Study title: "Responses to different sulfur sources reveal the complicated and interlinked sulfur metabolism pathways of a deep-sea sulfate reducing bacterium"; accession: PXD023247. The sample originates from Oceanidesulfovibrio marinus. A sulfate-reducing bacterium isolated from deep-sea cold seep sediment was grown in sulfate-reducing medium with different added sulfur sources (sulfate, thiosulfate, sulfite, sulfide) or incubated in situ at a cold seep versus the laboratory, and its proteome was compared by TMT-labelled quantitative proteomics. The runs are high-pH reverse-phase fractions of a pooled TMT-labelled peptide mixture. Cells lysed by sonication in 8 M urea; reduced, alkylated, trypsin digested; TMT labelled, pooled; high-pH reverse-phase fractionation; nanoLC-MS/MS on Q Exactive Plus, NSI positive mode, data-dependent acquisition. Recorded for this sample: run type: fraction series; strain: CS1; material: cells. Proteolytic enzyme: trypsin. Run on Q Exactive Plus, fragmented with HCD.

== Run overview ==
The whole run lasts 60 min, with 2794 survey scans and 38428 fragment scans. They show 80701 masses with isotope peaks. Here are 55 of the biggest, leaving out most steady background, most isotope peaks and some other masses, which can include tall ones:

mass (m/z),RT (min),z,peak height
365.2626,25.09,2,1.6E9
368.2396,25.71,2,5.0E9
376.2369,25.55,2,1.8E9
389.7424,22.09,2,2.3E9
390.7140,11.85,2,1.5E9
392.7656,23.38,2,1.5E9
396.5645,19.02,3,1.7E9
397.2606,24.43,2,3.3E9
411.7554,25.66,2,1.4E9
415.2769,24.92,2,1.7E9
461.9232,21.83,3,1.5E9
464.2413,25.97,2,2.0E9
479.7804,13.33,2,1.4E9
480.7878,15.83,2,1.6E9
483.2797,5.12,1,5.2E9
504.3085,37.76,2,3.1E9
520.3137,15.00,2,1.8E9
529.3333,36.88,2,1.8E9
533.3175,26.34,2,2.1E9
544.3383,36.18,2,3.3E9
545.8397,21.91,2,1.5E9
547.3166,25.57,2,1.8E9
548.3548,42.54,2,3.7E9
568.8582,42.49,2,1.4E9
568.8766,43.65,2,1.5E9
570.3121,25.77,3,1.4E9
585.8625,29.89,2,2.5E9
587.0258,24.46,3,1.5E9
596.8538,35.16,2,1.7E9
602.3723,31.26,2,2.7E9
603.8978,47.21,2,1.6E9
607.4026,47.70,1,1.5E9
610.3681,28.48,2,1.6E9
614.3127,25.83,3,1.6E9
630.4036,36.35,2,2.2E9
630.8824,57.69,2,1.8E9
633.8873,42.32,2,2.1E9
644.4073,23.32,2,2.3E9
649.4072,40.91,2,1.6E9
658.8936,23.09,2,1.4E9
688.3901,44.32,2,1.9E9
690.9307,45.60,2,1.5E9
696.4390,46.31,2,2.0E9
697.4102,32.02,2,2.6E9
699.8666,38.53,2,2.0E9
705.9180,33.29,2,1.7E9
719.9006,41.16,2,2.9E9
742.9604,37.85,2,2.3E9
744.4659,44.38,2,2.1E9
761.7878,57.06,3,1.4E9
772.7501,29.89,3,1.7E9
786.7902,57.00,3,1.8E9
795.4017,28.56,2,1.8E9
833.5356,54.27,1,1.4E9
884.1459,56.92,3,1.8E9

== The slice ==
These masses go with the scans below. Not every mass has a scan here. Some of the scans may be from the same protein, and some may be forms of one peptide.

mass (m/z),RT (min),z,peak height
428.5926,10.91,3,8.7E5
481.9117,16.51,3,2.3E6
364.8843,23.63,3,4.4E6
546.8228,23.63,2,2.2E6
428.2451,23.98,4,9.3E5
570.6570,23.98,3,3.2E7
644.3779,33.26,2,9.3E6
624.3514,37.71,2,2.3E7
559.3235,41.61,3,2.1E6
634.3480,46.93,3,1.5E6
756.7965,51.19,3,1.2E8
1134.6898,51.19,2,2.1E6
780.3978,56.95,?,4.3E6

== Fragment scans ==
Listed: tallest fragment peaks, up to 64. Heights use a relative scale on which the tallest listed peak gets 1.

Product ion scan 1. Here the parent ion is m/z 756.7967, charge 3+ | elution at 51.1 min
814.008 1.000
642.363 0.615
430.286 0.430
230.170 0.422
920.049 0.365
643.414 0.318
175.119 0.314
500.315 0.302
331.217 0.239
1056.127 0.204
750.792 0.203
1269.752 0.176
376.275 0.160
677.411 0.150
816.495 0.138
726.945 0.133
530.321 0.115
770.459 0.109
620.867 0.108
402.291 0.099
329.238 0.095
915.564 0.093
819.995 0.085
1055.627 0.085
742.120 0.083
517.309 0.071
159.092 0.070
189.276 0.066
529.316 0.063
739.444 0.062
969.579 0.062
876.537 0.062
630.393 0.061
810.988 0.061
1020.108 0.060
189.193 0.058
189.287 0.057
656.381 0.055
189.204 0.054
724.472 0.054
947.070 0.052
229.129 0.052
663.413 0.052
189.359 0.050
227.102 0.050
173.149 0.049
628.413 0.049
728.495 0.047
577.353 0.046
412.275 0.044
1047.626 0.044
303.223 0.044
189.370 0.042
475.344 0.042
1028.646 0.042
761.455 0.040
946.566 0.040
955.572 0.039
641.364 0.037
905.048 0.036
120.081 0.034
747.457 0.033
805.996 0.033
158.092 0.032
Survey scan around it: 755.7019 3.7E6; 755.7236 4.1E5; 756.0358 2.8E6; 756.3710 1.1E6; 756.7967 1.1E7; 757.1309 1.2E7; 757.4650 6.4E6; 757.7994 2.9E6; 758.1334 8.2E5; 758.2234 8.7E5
Peptide matches:
- (+229.16)-TVPDK(+229.16)PGSLVSVLGTIAR - confident, 99%
From: Bifunctional chorismate mutase/prephenate dehydratase (pheA, A0ABX6NGV6)
Peak identities:
814.008 1.000 = y14++
642.363 0.615 = b4+
430.286 0.430 = b2+
230.170 0.422 = tag ion
920.049 0.365 = y16++
643.414 0.318 = n/a
175.119 0.314 = y1+
500.315 0.302 = b5++
331.217 0.239 = b1+
1056.127 0.204 = n/a
750.792 0.203 = prec-H2O+++
1269.752 0.176 = y13+
376.275 0.160 = n/a
677.411 0.150 = b9++
816.495 0.138 = y8+
726.945 0.133 = b10++
530.321 0.115 = n/a
770.459 0.109 = b11++
620.867 0.108 = b8++
402.291 0.099 = a2+
329.238 0.095 = n/a
915.564 0.093 = y9+
819.995 0.085 = b12++
1055.627 0.085 = n/a
742.120 0.083 = n/a
517.309 0.071 = y5+
159.092 0.070 = n/a
189.276 0.066 = n/a
529.316 0.063 = n/a
739.444 0.062 = n/a
969.579 0.062 = y17++
876.537 0.062 = b13++
630.393 0.061 = y6+
810.988 0.061 = b12-H2O++
1020.108 0.060 = n/a
189.193 0.058 = n/a
189.287 0.057 = n/a
656.381 0.055 = n/a
189.204 0.054 = n/a
724.472 0.054 = n/a
947.070 0.052 = b15-H2O++ M+1
229.129 0.052 = y2-NH3+
663.413 0.052 = n/a
189.359 0.050 = n/a
227.102 0.050 = n/a
173.149 0.049 = n/a
628.413 0.049 = n/a
728.495 0.047 = n/a
577.353 0.046 = b7++
412.275 0.044 = b2-H2O+
1047.626 0.044 = b17++
303.223 0.044 = a1+
189.370 0.042 = n/a
475.344 0.042 = n/a
1028.646 0.042 = y10+
761.455 0.040 = b11-H2O++
946.566 0.040 = b15-H2O++
955.572 0.039 = b15++
641.364 0.037 = n/a
905.048 0.036 = b14++
120.081 0.034 = n/a
747.457 0.033 = n/a
805.996 0.033 = n/a
158.092 0.032 = y1-NH3+

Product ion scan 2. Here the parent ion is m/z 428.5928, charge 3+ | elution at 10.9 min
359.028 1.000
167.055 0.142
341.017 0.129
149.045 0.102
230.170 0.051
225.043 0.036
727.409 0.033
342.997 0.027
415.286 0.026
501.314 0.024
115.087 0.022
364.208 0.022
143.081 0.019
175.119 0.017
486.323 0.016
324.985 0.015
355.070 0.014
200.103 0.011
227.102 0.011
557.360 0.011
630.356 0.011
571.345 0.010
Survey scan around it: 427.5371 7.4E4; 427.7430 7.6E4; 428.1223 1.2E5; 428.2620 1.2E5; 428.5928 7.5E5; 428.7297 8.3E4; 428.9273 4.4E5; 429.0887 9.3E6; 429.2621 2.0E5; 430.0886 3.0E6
Peptide matches:
- AAGK(+229.16)PEAGVVR - fairly confident, 90%
From: histidine kinase (E8L03_09110, A0ABX6NH97)
Peak identities:
359.028 1.000 = n/a
167.055 0.142 = n/a
341.017 0.129 = n/a
149.045 0.102 = n/a
230.170 0.051 = tag ion
225.043 0.036 = n/a
727.409 0.033 = y7+
342.997 0.027 = n/a
415.286 0.026 = n/a
501.314 0.024 = y5+
115.087 0.022 = a2+
364.208 0.022 = y7++
143.081 0.019 = b2+
175.119 0.017 = y1+
486.323 0.016 = n/a
324.985 0.015 = n/a
355.070 0.014 = n/a
200.103 0.011 = b3+
227.102 0.011 = n/a
557.360 0.011 = b4+
630.356 0.011 = y6+
571.345 0.010 = y9++

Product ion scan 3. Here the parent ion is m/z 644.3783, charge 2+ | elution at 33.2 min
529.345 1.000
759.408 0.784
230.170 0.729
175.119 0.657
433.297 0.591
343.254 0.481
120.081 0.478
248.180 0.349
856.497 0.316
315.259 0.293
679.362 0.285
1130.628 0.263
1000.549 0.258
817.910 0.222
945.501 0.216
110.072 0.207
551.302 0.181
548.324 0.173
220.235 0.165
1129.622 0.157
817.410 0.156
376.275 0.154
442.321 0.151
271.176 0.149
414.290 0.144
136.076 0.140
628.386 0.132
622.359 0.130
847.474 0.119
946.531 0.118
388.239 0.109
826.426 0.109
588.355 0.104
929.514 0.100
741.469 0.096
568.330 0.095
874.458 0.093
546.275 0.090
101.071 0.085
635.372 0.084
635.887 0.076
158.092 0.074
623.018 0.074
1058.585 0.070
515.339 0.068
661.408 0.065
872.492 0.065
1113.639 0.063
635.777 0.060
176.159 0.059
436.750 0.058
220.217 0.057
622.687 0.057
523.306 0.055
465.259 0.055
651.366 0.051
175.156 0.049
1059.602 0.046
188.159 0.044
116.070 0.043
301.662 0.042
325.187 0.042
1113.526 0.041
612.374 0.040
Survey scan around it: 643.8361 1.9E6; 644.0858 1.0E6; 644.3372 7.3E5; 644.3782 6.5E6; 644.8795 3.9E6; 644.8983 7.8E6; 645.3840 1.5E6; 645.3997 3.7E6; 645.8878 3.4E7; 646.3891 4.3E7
Peptide matches:
- (+229.16)-LATEDIGAIR - confident, 99%
From: histidine kinase (E8L03_09110, A0ABX6NH97)
Peak identities:
529.345 1.000 = y5+
759.408 0.784 = b5+
230.170 0.729 = tag ion
175.119 0.657 = y1+
433.297 0.591 = n/a
343.254 0.481 = b1+
120.081 0.478 = n/a
248.180 0.349 = n/a
856.497 0.316 = n/a
315.259 0.293 = a1+
679.362 0.285 = n/a
1130.628 0.263 = n/a
1000.549 0.258 = b8+
817.910 0.222 = n/a
945.501 0.216 = y9+
110.072 0.207 = n/a
551.302 0.181 = n/a
548.324 0.173 = n/a
220.235 0.165 = n/a
1129.622 0.157 = n/a
817.410 0.156 = n/a
376.275 0.154 = n/a
442.321 0.151 = n/a
271.176 0.149 = y2-NH3+
414.290 0.144 = b2+
136.076 0.140 = n/a
628.386 0.132 = n/a
622.359 0.130 = n/a
847.474 0.119 = n/a
946.531 0.118 = n/a
388.239 0.109 = n/a
826.426 0.109 = n/a
588.355 0.104 = n/a
929.514 0.100 = b7+
741.469 0.096 = n/a
568.330 0.095 = n/a
874.458 0.093 = y8+
546.275 0.090 = n/a
101.071 0.085 = n/a
635.372 0.084 = prec-H2O++
635.887 0.076 = n/a
158.092 0.074 = y1-NH3+
623.018 0.074 = n/a
1058.585 0.070 = n/a
515.339 0.068 = b3+
661.408 0.065 = n/a
872.492 0.065 = b6+
1113.639 0.063 = b9+
635.777 0.060 = n/a
176.159 0.059 = n/a
436.750 0.058 = n/a
220.217 0.057 = n/a
622.687 0.057 = n/a
523.306 0.055 = n/a
465.259 0.055 = n/a
651.366 0.051 = n/a
175.156 0.049 = n/a
1059.602 0.046 = n/a
188.159 0.044 = n/a
116.070 0.043 = n/a
301.662 0.042 = n/a
325.187 0.042 = n/a
1113.526 0.041 = n/a
612.374 0.040 = n/a

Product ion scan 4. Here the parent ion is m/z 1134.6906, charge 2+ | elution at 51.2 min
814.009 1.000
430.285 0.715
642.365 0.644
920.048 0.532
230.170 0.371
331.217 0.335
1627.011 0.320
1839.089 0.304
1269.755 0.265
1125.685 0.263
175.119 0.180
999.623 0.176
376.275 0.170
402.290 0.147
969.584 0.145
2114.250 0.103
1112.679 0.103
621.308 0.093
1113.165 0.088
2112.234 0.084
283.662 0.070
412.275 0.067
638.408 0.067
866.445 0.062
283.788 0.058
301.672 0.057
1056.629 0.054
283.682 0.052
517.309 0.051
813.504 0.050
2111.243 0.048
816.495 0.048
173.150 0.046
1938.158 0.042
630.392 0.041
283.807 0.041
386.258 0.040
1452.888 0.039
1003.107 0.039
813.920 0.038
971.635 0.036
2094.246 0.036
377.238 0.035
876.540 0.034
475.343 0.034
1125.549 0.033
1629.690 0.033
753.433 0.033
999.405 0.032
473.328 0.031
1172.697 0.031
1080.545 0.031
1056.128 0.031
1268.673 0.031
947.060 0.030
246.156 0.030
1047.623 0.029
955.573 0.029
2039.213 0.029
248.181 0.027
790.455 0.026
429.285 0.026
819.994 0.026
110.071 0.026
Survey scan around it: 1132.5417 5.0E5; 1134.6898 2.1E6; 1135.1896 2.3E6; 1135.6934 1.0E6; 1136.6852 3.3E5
The same neutral mass as scan 1, in a different charge state and at about the same time. The peaks in common include scan 1's y1+, y5+, y6+, y8+, y13+, y14++, y16++ and y17++.
Peptide matches:
- (+229.16)-TVPDK(+229.16)PGSLVSVLGTIAR - confident, 99%
From: Bifunctional chorismate mutase/prephenate dehydratase (pheA, A0ABX6NGV6)
Peak identities:
814.009 1.000 = y14++
430.285 0.715 = b2+
642.365 0.644 = b4+
920.048 0.532 = y16++
230.170 0.371 = tag ion
331.217 0.335 = b1+
1627.011 0.320 = y14+
1839.089 0.304 = y16+
1269.755 0.265 = y13+
1125.685 0.263 = prec-H2O++
175.119 0.180 = y1+
999.623 0.176 = b5+
376.275 0.170 = n/a
402.290 0.147 = a2+
969.584 0.145 = y17++
2114.250 0.103 = n/a
1112.679 0.103 = n/a
621.308 0.093 = n/a
1113.165 0.088 = n/a
2112.234 0.084 = n/a
283.662 0.070 = n/a
412.275 0.067 = b2-H2O+
638.408 0.067 = n/a
866.445 0.062 = n/a
283.788 0.058 = n/a
301.672 0.057 = n/a
1056.629 0.054 = n/a
283.682 0.052 = n/a
517.309 0.051 = y5+
813.504 0.050 = n/a
2111.243 0.048 = n/a
816.495 0.048 = y8+
173.150 0.046 = n/a
1938.158 0.042 = y17+
630.392 0.041 = y6+
283.807 0.041 = n/a
386.258 0.040 = n/a
1452.888 0.039 = b10+
1003.107 0.039 = b16-H2O++
813.920 0.038 = n/a
971.635 0.036 = n/a
2094.246 0.036 = b17+
377.238 0.035 = n/a
876.540 0.034 = b13++
475.343 0.034 = n/a
1125.549 0.033 = n/a
1629.690 0.033 = n/a
753.433 0.033 = n/a
999.405 0.032 = n/a
473.328 0.031 = n/a
1172.697 0.031 = y12+
1080.545 0.031 = n/a
1056.128 0.031 = n/a
1268.673 0.031 = n/a
947.060 0.030 = b15-NH3++
246.156 0.030 = y2+
1047.623 0.029 = b17++
955.573 0.029 = b15++
2039.213 0.029 = n/a
248.181 0.027 = n/a
790.455 0.026 = n/a
429.285 0.026 = n/a
819.994 0.026 = b12++
110.071 0.026 = n/a

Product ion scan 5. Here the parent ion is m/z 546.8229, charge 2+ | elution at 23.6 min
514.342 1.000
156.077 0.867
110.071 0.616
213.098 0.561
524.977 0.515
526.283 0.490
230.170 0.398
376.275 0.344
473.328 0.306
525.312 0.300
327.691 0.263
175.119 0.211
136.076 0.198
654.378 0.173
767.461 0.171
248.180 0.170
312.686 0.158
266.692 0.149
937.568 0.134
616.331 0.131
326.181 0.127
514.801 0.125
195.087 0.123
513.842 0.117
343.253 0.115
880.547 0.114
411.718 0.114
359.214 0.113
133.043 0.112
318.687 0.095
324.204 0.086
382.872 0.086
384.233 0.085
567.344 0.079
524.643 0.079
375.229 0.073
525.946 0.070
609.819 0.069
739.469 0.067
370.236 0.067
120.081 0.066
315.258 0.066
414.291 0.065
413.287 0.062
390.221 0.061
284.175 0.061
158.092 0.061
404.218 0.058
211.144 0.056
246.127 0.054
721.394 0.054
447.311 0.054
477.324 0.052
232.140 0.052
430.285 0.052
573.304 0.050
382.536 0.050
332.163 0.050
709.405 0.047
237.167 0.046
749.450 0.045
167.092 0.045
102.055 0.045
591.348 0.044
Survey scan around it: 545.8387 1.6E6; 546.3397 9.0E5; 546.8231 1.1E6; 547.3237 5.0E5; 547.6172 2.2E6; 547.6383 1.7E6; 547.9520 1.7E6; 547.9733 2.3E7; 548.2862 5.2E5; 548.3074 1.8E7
Peptide matches:
- (+229.16)-ISHSLLGH - confident, 99%
From: Bifunctional chorismate mutase/prephenate dehydratase (pheA, A0ABX6NGV6)
Peak identities:
514.342 1.000 = n/a
156.077 0.867 = y1+
110.071 0.616 = Imm-H
213.098 0.561 = y2+
524.977 0.515 = n/a
526.283 0.490 = n/a
230.170 0.398 = tag ion
376.275 0.344 = n/a
473.328 0.306 = n/a
525.312 0.300 = n/a
327.691 0.263 = b4++
175.119 0.211 = n/a
136.076 0.198 = n/a
654.378 0.173 = b4+
767.461 0.171 = b5+
248.180 0.170 = n/a
312.686 0.158 = n/a
266.692 0.149 = n/a
937.568 0.134 = b7+
616.331 0.131 = n/a
326.181 0.127 = y3+
514.801 0.125 = n/a
195.087 0.123 = y2-H2O+
513.842 0.117 = n/a
343.253 0.115 = b1+
880.547 0.114 = b6+
411.718 0.114 = n/a
359.214 0.113 = n/a
133.043 0.112 = n/a
318.687 0.095 = b4-H2O++
324.204 0.086 = n/a
382.872 0.086 = n/a
384.233 0.085 = b5++
567.344 0.079 = b3+
524.643 0.079 = n/a
375.229 0.073 = b5-H2O++
525.946 0.070 = n/a
609.819 0.069 = n/a
739.469 0.067 = a5+
370.236 0.067 = n/a
120.081 0.066 = n/a
315.258 0.066 = a1+
414.291 0.065 = n/a
413.287 0.062 = n/a
390.221 0.061 = n/a
284.175 0.061 = n/a
158.092 0.061 = n/a
404.218 0.058 = n/a
211.144 0.056 = n/a
246.127 0.054 = n/a
721.394 0.054 = n/a
447.311 0.054 = n/a
477.324 0.052 = n/a
232.140 0.052 = n/a
430.285 0.052 = b2+
573.304 0.050 = n/a
382.536 0.050 = n/a
332.163 0.050 = n/a
709.405 0.047 = n/a
237.167 0.046 = n/a
749.450 0.045 = b5-H2O+
167.092 0.045 = n/a
102.055 0.045 = n/a
591.348 0.044 = n/a

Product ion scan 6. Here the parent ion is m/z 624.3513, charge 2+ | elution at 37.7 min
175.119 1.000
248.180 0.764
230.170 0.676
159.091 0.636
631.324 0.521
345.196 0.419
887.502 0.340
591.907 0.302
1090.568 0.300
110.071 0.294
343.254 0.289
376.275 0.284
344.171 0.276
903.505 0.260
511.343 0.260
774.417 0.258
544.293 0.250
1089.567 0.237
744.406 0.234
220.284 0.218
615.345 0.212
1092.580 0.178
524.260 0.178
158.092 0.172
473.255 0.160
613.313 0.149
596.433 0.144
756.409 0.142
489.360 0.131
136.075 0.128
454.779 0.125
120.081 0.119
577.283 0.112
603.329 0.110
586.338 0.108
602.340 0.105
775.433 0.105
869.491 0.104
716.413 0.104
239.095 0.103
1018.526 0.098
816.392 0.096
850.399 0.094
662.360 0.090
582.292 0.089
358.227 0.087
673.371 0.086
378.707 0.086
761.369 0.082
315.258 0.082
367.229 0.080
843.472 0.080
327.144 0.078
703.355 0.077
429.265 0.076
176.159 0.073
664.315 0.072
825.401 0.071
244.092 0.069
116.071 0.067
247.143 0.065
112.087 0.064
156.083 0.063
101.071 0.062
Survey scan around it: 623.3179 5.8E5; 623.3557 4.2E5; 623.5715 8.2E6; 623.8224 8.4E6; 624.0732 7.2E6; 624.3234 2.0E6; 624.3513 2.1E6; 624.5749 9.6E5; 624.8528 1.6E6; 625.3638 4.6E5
Peptide matches:
- (+229.16)-DQLSTLWR - confident, 99%
From: histidine kinase (E8L03_09110, A0ABX6NH97)
Peak identities:
175.119 1.000 = y1+
248.180 0.764 = n/a
230.170 0.676 = tag ion
159.091 0.636 = Imm-W
631.324 0.521 = n/a
345.196 0.419 = b1+
887.502 0.340 = b6+
591.907 0.302 = n/a
1090.568 0.300 = n/a
110.071 0.294 = n/a
343.254 0.289 = n/a
376.275 0.284 = n/a
344.171 0.276 = y2-NH3+
903.505 0.260 = y7+
511.343 0.260 = n/a
774.417 0.258 = b5+
544.293 0.250 = n/a
1089.567 0.237 = n/a
744.406 0.234 = n/a
220.284 0.218 = n/a
615.345 0.212 = prec-H2O++
1092.580 0.178 = n/a
524.260 0.178 = n/a
158.092 0.172 = y1-NH3+
473.255 0.160 = b2+
613.313 0.149 = n/a
596.433 0.144 = n/a
756.409 0.142 = b5-H2O+
489.360 0.131 = n/a
136.075 0.128 = n/a
454.779 0.125 = n/a
120.081 0.119 = n/a
577.283 0.112 = n/a
603.329 0.110 = n/a
586.338 0.108 = b3+
602.340 0.105 = n/a
775.433 0.105 = n/a
869.491 0.104 = b6-H2O+
716.413 0.104 = n/a
239.095 0.103 = n/a
1018.526 0.098 = n/a
816.392 0.096 = n/a
850.399 0.094 = n/a
662.360 0.090 = y5+
582.292 0.089 = n/a
358.227 0.087 = n/a
673.371 0.086 = b4+
378.707 0.086 = n/a
761.369 0.082 = n/a
315.258 0.082 = n/a
367.229 0.080 = n/a
843.472 0.080 = n/a
327.144 0.078 = n/a
703.355 0.077 = n/a
429.265 0.076 = n/a
176.159 0.073 = n/a
664.315 0.072 = n/a
825.401 0.071 = n/a
244.092 0.069 = n/a
116.071 0.067 = n/a
247.143 0.065 = n/a
112.087 0.064 = Imm-R-NH3
156.083 0.063 = n/a
101.071 0.062 = Imm-Q

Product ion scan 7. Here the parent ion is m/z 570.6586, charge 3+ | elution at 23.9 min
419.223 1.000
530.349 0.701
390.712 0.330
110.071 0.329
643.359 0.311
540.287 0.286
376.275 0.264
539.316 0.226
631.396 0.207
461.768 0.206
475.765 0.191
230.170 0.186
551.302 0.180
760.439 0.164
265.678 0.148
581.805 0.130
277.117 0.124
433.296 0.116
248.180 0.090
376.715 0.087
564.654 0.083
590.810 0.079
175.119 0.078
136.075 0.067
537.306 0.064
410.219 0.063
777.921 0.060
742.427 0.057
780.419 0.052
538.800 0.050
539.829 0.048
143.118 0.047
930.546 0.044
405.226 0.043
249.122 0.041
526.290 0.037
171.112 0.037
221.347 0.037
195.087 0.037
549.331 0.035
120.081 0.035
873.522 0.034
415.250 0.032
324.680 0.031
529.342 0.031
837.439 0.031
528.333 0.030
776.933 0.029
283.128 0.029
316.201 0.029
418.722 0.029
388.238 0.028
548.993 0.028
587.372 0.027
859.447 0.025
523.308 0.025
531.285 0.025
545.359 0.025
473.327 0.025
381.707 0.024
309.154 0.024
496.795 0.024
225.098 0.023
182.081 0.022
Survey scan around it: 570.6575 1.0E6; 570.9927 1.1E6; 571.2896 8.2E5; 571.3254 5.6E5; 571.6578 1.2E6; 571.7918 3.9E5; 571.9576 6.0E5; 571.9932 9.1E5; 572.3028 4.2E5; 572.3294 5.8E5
Peptide matches:
- (+229.16)-NALDHGIETPGK(+229.16) - confident, 99%
From: histidine kinase (E8L03_09110, A0ABX6NH97)
Peak identities:
419.223 1.000 = b6++
530.349 0.701 = y3+
390.712 0.330 = b5++
110.071 0.329 = Imm-H
643.359 0.311 = b4+
540.287 0.286 = b8++
376.275 0.264 = y1+
539.316 0.226 = n/a
631.396 0.207 = y4+
461.768 0.206 = n/a
475.765 0.191 = b7++
230.170 0.186 = tag ion
551.302 0.180 = n/a
760.439 0.164 = y5+
265.678 0.148 = y3++
581.805 0.130 = b9-H2O++
277.117 0.124 = n/a
433.296 0.116 = y2+
248.180 0.090 = n/a
376.715 0.087 = n/a
564.654 0.083 = prec-H2O+++
590.810 0.079 = b9++
175.119 0.078 = n/a
136.075 0.067 = n/a
537.306 0.064 = n/a
410.219 0.063 = b6-H2O++
777.921 0.060 = n/a
742.427 0.057 = y5-H2O+
780.419 0.052 = b5+
538.800 0.050 = n/a
539.829 0.048 = n/a
143.118 0.047 = internal GI-CO
930.546 0.044 = y7+
405.226 0.043 = n/a
249.122 0.041 = n/a
526.290 0.037 = n/a
171.112 0.037 = internal GI
221.347 0.037 = n/a
195.087 0.037 = internal HG
549.331 0.035 = n/a
120.081 0.035 = n/a
873.522 0.034 = y6+
415.250 0.032 = b2+
324.680 0.031 = n/a
529.342 0.031 = n/a
837.439 0.031 = b6+
528.333 0.030 = b3+
776.933 0.029 = n/a
283.128 0.029 = n/a
316.201 0.029 = y4++
418.722 0.029 = n/a
388.238 0.028 = n/a
548.993 0.028 = n/a
587.372 0.027 = n/a
859.447 0.025 = n/a
523.308 0.025 = n/a
531.285 0.025 = b8-H2O++
545.359 0.025 = n/a
473.327 0.025 = n/a
381.707 0.024 = b5-H2O++
309.154 0.024 = n/a
496.795 0.024 = n/a
225.098 0.023 = n/a
182.081 0.022 = n/a

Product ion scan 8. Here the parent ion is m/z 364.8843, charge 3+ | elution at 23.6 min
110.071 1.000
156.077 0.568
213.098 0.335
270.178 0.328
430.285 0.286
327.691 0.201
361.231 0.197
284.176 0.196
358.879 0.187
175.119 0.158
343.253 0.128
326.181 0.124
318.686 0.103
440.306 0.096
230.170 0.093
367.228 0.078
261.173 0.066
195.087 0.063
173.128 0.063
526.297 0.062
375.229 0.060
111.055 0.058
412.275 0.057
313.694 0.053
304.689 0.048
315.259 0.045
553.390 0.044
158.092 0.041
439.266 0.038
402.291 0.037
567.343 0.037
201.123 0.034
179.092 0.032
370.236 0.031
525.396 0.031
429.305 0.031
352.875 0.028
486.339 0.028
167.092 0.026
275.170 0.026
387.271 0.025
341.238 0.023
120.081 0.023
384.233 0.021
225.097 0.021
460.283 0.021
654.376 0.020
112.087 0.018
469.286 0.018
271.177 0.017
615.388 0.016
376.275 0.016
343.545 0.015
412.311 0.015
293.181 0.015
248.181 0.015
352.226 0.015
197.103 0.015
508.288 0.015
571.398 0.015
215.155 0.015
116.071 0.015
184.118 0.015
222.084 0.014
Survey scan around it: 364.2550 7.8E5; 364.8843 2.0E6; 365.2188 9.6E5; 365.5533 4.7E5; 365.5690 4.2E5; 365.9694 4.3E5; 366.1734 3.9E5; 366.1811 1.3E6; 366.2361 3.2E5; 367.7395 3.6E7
The same neutral mass as scan 5, in a different charge state and at about the same time. Shared peaks include scan 5's b2+, b3+, b4+, b4++, b5++, y1+, y2+ and y3+.
Peptide matches:
- (+229.16)-ISHSLLGH - confident, 99%
From: Bifunctional chorismate mutase/prephenate dehydratase (pheA, A0ABX6NGV6)
Peak identities:
110.071 1.000 = Imm-H
156.077 0.568 = y1+
213.098 0.335 = y2+
270.178 0.328 = n/a
430.285 0.286 = b2+
327.691 0.201 = b4++
361.231 0.197 = n/a
284.176 0.196 = b3++
358.879 0.187 = prec-H2O+++
175.119 0.158 = n/a
343.253 0.128 = b1+
326.181 0.124 = y3+
318.686 0.103 = b4-H2O++
440.306 0.096 = n/a
230.170 0.093 = tag ion
367.228 0.078 = n/a
261.173 0.066 = n/a
195.087 0.063 = y2-H2O+
173.128 0.063 = internal SL-CO
526.297 0.062 = y5+
375.229 0.060 = b5-H2O++
111.055 0.058 = n/a
412.275 0.057 = b2-H2O+
313.694 0.053 = n/a
304.689 0.048 = n/a
315.259 0.045 = a1+
553.390 0.044 = n/a
158.092 0.041 = n/a
439.266 0.038 = y4+
402.291 0.037 = a2+
567.343 0.037 = b3+
201.123 0.034 = internal SL
179.092 0.032 = n/a
370.236 0.031 = n/a
525.396 0.031 = n/a
429.305 0.031 = n/a
352.875 0.028 = n/a
486.339 0.028 = n/a
167.092 0.026 = n/a
275.170 0.026 = b3-H2O++
387.271 0.025 = n/a
341.238 0.023 = n/a
120.081 0.023 = n/a
384.233 0.021 = b5++
225.097 0.021 = internal SH
460.283 0.021 = b7-H2O++
654.376 0.020 = b4+
112.087 0.018 = n/a
469.286 0.018 = b7++
271.177 0.017 = n/a
615.388 0.016 = n/a
376.275 0.016 = n/a
343.545 0.015 = n/a
412.311 0.015 = n/a
293.181 0.015 = n/a
248.181 0.015 = n/a
352.226 0.015 = n/a
197.103 0.015 = internal SH-CO
508.288 0.015 = y5-H2O+
571.398 0.015 = n/a
215.155 0.015 = n/a
116.071 0.015 = n/a
184.118 0.015 = n/a
222.084 0.014 = n/a

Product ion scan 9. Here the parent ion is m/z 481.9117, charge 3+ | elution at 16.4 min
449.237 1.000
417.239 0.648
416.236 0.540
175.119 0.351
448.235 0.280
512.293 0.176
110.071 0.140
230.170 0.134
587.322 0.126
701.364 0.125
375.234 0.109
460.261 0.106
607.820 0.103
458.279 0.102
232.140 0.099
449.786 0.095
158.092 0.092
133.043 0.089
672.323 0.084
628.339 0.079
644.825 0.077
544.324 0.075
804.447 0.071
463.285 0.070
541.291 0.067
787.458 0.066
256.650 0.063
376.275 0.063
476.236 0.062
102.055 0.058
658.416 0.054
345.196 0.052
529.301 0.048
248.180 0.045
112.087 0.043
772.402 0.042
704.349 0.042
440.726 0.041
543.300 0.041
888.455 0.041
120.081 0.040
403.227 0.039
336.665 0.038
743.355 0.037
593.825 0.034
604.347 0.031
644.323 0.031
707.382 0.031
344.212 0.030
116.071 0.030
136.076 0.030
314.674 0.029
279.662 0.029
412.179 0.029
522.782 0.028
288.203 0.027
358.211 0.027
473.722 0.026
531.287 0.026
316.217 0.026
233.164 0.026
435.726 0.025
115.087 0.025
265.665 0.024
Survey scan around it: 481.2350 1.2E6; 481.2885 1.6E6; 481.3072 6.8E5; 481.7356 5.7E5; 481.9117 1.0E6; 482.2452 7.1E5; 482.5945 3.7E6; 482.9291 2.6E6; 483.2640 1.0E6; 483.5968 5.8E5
Peptide matches:
- (+229.16)-DLENAC(+57.02)HSLR - confident, 99%
From: Bifunctional chorismate mutase/prephenate dehydratase (pheA, A0ABX6NGV6)
Peak identities:
449.237 1.000 = n/a
417.239 0.648 = n/a
416.236 0.540 = n/a
175.119 0.351 = y1+
448.235 0.280 = n/a
512.293 0.176 = y4+
110.071 0.140 = Imm-H
230.170 0.134 = tag ion
587.322 0.126 = b3+
701.364 0.125 = b4+
375.234 0.109 = y3+
460.261 0.106 = n/a
607.820 0.103 = n/a
458.279 0.102 = b2+
232.140 0.099 = n/a
449.786 0.095 = n/a
158.092 0.092 = y1-NH3+
133.043 0.089 = Imm-C(cam)
672.323 0.084 = y5+
628.339 0.079 = n/a
644.825 0.077 = n/a
544.324 0.075 = n/a
804.447 0.071 = n/a
463.285 0.070 = n/a
541.291 0.067 = n/a
787.458 0.066 = n/a
256.650 0.063 = y4++
376.275 0.063 = n/a
476.236 0.062 = prec-NH3+++
102.055 0.058 = Imm-E
658.416 0.054 = n/a
345.196 0.052 = b1+
529.301 0.048 = n/a
248.180 0.045 = n/a
112.087 0.043 = Imm-R-NH3
772.402 0.042 = b5+
704.349 0.042 = n/a
440.726 0.041 = n/a
543.300 0.041 = n/a
888.455 0.041 = n/a
120.081 0.040 = n/a
403.227 0.039 = n/a
336.665 0.038 = y5++
743.355 0.037 = y6+
593.825 0.034 = n/a
604.347 0.031 = n/a
644.323 0.031 = n/a
707.382 0.031 = n/a
344.212 0.030 = n/a
116.071 0.030 = n/a
136.076 0.030 = n/a
314.674 0.029 = n/a
279.662 0.029 = n/a
412.179 0.029 = n/a
522.782 0.028 = n/a
288.203 0.027 = y2+
358.211 0.027 = y3-NH3+
473.722 0.026 = n/a
531.287 0.026 = n/a
316.217 0.026 = n/a
233.164 0.026 = n/a
435.726 0.025 = n/a
115.087 0.025 = n/a
265.665 0.024 = n/a

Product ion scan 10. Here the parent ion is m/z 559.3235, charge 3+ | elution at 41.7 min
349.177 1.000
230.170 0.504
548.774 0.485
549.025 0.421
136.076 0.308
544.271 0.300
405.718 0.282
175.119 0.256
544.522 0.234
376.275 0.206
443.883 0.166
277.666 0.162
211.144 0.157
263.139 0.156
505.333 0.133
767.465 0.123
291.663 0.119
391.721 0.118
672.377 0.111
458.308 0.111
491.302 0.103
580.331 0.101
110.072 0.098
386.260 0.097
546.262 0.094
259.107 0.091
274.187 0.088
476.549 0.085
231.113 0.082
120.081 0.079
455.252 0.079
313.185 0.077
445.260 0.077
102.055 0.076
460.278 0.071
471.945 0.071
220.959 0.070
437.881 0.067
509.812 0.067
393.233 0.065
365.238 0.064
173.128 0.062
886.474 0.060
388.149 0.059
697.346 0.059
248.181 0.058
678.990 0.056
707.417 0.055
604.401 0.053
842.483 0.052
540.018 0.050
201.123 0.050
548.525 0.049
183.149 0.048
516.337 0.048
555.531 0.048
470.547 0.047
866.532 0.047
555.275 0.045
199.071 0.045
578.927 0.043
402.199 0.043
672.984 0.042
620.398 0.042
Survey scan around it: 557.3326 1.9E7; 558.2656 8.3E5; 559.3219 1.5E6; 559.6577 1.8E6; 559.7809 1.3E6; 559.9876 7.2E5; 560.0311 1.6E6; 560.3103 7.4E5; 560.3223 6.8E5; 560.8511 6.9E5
Peptide matches:
- (+229.16)-AGSHDLVFK(+229.16)PF - confident, 99%
From: Bifunctional chorismate mutase/prephenate dehydratase (pheA, A0ABX6NGV6)
Peak identities:
349.177 1.000 = b5++
230.170 0.504 = tag ion
548.774 0.485 = n/a
549.025 0.421 = n/a
136.076 0.308 = n/a
544.271 0.300 = n/a
405.718 0.282 = b6++
175.119 0.256 = n/a
544.522 0.234 = n/a
376.275 0.206 = n/a
443.883 0.166 = n/a
277.666 0.162 = n/a
211.144 0.157 = n/a
263.139 0.156 = y2+
505.333 0.133 = n/a
767.465 0.123 = y4+
291.663 0.119 = b4++
391.721 0.118 = n/a
672.377 0.111 = n/a
458.308 0.111 = n/a
491.302 0.103 = n/a
580.331 0.101 = n/a
110.072 0.098 = Imm-H
386.260 0.097 = n/a
546.262 0.094 = n/a
259.107 0.091 = n/a
274.187 0.088 = n/a
476.549 0.085 = n/a
231.113 0.082 = n/a
120.081 0.079 = Imm-F
455.252 0.079 = b7++
313.185 0.077 = n/a
445.260 0.077 = b3+
102.055 0.076 = n/a
460.278 0.071 = n/a
471.945 0.071 = n/a
220.959 0.070 = n/a
437.881 0.067 = n/a
509.812 0.067 = n/a
393.233 0.065 = n/a
365.238 0.064 = n/a
173.128 0.062 = n/a
886.474 0.060 = n/a
388.149 0.059 = n/a
697.346 0.059 = b5+
248.181 0.058 = n/a
678.990 0.056 = n/a
707.417 0.055 = b9++
604.401 0.053 = internal VFK(+229.16)
842.483 0.052 = n/a
540.018 0.050 = n/a
201.123 0.050 = n/a
548.525 0.049 = n/a
183.149 0.048 = n/a
516.337 0.048 = n/a
555.531 0.048 = n/a
470.547 0.047 = n/a
866.532 0.047 = y5+
555.275 0.045 = n/a
199.071 0.045 = n/a
578.927 0.043 = n/a
402.199 0.043 = n/a
672.984 0.042 = n/a
620.398 0.042 = y3+

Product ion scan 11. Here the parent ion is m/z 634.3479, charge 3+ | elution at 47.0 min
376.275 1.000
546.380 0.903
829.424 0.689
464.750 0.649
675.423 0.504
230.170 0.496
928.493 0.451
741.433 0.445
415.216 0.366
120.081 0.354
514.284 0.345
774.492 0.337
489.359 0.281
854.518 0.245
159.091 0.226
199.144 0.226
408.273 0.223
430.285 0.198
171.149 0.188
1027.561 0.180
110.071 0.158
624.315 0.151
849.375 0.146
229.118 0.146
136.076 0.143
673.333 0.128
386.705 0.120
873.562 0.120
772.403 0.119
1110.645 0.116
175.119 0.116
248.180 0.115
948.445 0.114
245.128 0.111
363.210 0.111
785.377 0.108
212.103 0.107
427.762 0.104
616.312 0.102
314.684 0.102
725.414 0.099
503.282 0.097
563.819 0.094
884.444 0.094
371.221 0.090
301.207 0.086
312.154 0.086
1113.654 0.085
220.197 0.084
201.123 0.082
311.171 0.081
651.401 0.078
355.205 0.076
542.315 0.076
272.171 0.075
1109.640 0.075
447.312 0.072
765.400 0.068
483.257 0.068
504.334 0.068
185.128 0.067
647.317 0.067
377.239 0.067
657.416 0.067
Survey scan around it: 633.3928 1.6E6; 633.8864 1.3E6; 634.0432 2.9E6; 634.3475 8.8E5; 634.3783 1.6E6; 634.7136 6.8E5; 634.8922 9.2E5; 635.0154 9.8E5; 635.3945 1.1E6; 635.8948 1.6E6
Peptide matches:
- (+229.16)-TVPVDLVVSDVEM(+15.99)PR - fairly confident, 90%
From: histidine kinase (E8L03_09110, A0ABX6NH97)
Peak identities:
376.275 1.000 = n/a
546.380 0.903 = n/a
829.424 0.689 = n/a
464.750 0.649 = n/a
675.423 0.504 = n/a
230.170 0.496 = tag ion
928.493 0.451 = n/a
741.433 0.445 = b5+
415.216 0.366 = n/a
120.081 0.354 = n/a
514.284 0.345 = n/a
774.492 0.337 = n/a
489.359 0.281 = n/a
854.518 0.245 = b6+
159.091 0.226 = n/a
199.144 0.226 = n/a
408.273 0.223 = n/a
430.285 0.198 = b2+
171.149 0.188 = n/a
1027.561 0.180 = n/a
110.071 0.158 = n/a
624.315 0.151 = n/a
849.375 0.146 = y7+
229.118 0.146 = n/a
136.076 0.143 = n/a
673.333 0.128 = n/a
386.705 0.120 = n/a
873.562 0.120 = n/a
772.403 0.119 = n/a
1110.645 0.116 = n/a
175.119 0.116 = y1+
248.180 0.115 = n/a
948.445 0.114 = y8+
245.128 0.111 = n/a
363.210 0.111 = n/a
785.377 0.108 = y7-CH4SO+
212.103 0.107 = n/a
427.762 0.104 = n/a
616.312 0.102 = n/a
314.684 0.102 = n/a
725.414 0.099 = n/a
503.282 0.097 = n/a
563.819 0.094 = n/a
884.444 0.094 = y8-CH4SO+
371.221 0.090 = n/a
301.207 0.086 = n/a
312.154 0.086 = n/a
1113.654 0.085 = n/a
220.197 0.084 = n/a
201.123 0.082 = n/a
311.171 0.081 = n/a
651.401 0.078 = n/a
355.205 0.076 = n/a
542.315 0.076 = n/a
272.171 0.075 = y2+
1109.640 0.075 = n/a
447.312 0.072 = n/a
765.400 0.068 = n/a
483.257 0.068 = n/a
504.334 0.068 = n/a
185.128 0.067 = n/a
647.317 0.067 = y5+
377.239 0.067 = n/a
657.416 0.067 = n/a

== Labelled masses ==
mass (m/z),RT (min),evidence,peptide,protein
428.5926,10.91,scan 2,AAGK(+229.16)PEAGVVR,histidine kinase (A0ABX6NH97)
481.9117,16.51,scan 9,(+229.16)-DLENAC(+57.02)HSLR,pheA
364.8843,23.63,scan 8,(+229.16)-ISHSLLGH,pheA
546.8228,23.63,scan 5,(+229.16)-ISHSLLGH,pheA
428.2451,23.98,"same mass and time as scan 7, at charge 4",(+229.16)-NALDHGIETPGK(+229.16),histidine kinase (A0ABX6NH97)
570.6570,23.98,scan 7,(+229.16)-NALDHGIETPGK(+229.16),histidine kinase (A0ABX6NH97)
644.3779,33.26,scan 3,(+229.16)-LATEDIGAIR,histidine kinase (A0ABX6NH97)
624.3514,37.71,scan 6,(+229.16)-DQLSTLWR,histidine kinase (A0ABX6NH97)
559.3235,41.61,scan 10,(+229.16)-AGSHDLVFK(+229.16)PF,pheA
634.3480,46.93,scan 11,(+229.16)-TVPVDLVVSDVEM(+15.99)PR,histidine kinase (A0ABX6NH97)
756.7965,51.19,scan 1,(+229.16)-TVPDK(+229.16)PGSLVSVLGTIAR,pheA
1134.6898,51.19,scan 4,(+229.16)-TVPDK(+229.16)PGSLVSVLGTIAR,pheA
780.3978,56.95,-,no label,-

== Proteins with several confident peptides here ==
- Scans 1, 4, 5, 8, 9 and 10: 4 peptides of Bifunctional chorismate mutase/prephenate dehydratase (pheA, A0ABX6NGV6). These scans cover residues 55-65, 186-193, 303-320 and 361-370 of its 394 residues.
- Scans 2, 3, 6, 7 and 11: 5 peptides of histidine kinase (E8L03_09110, A0ABX6NH97). These scans cover residues 217-226, 338-345, 424-435, 438-448 and 754-768 of its 831 residues.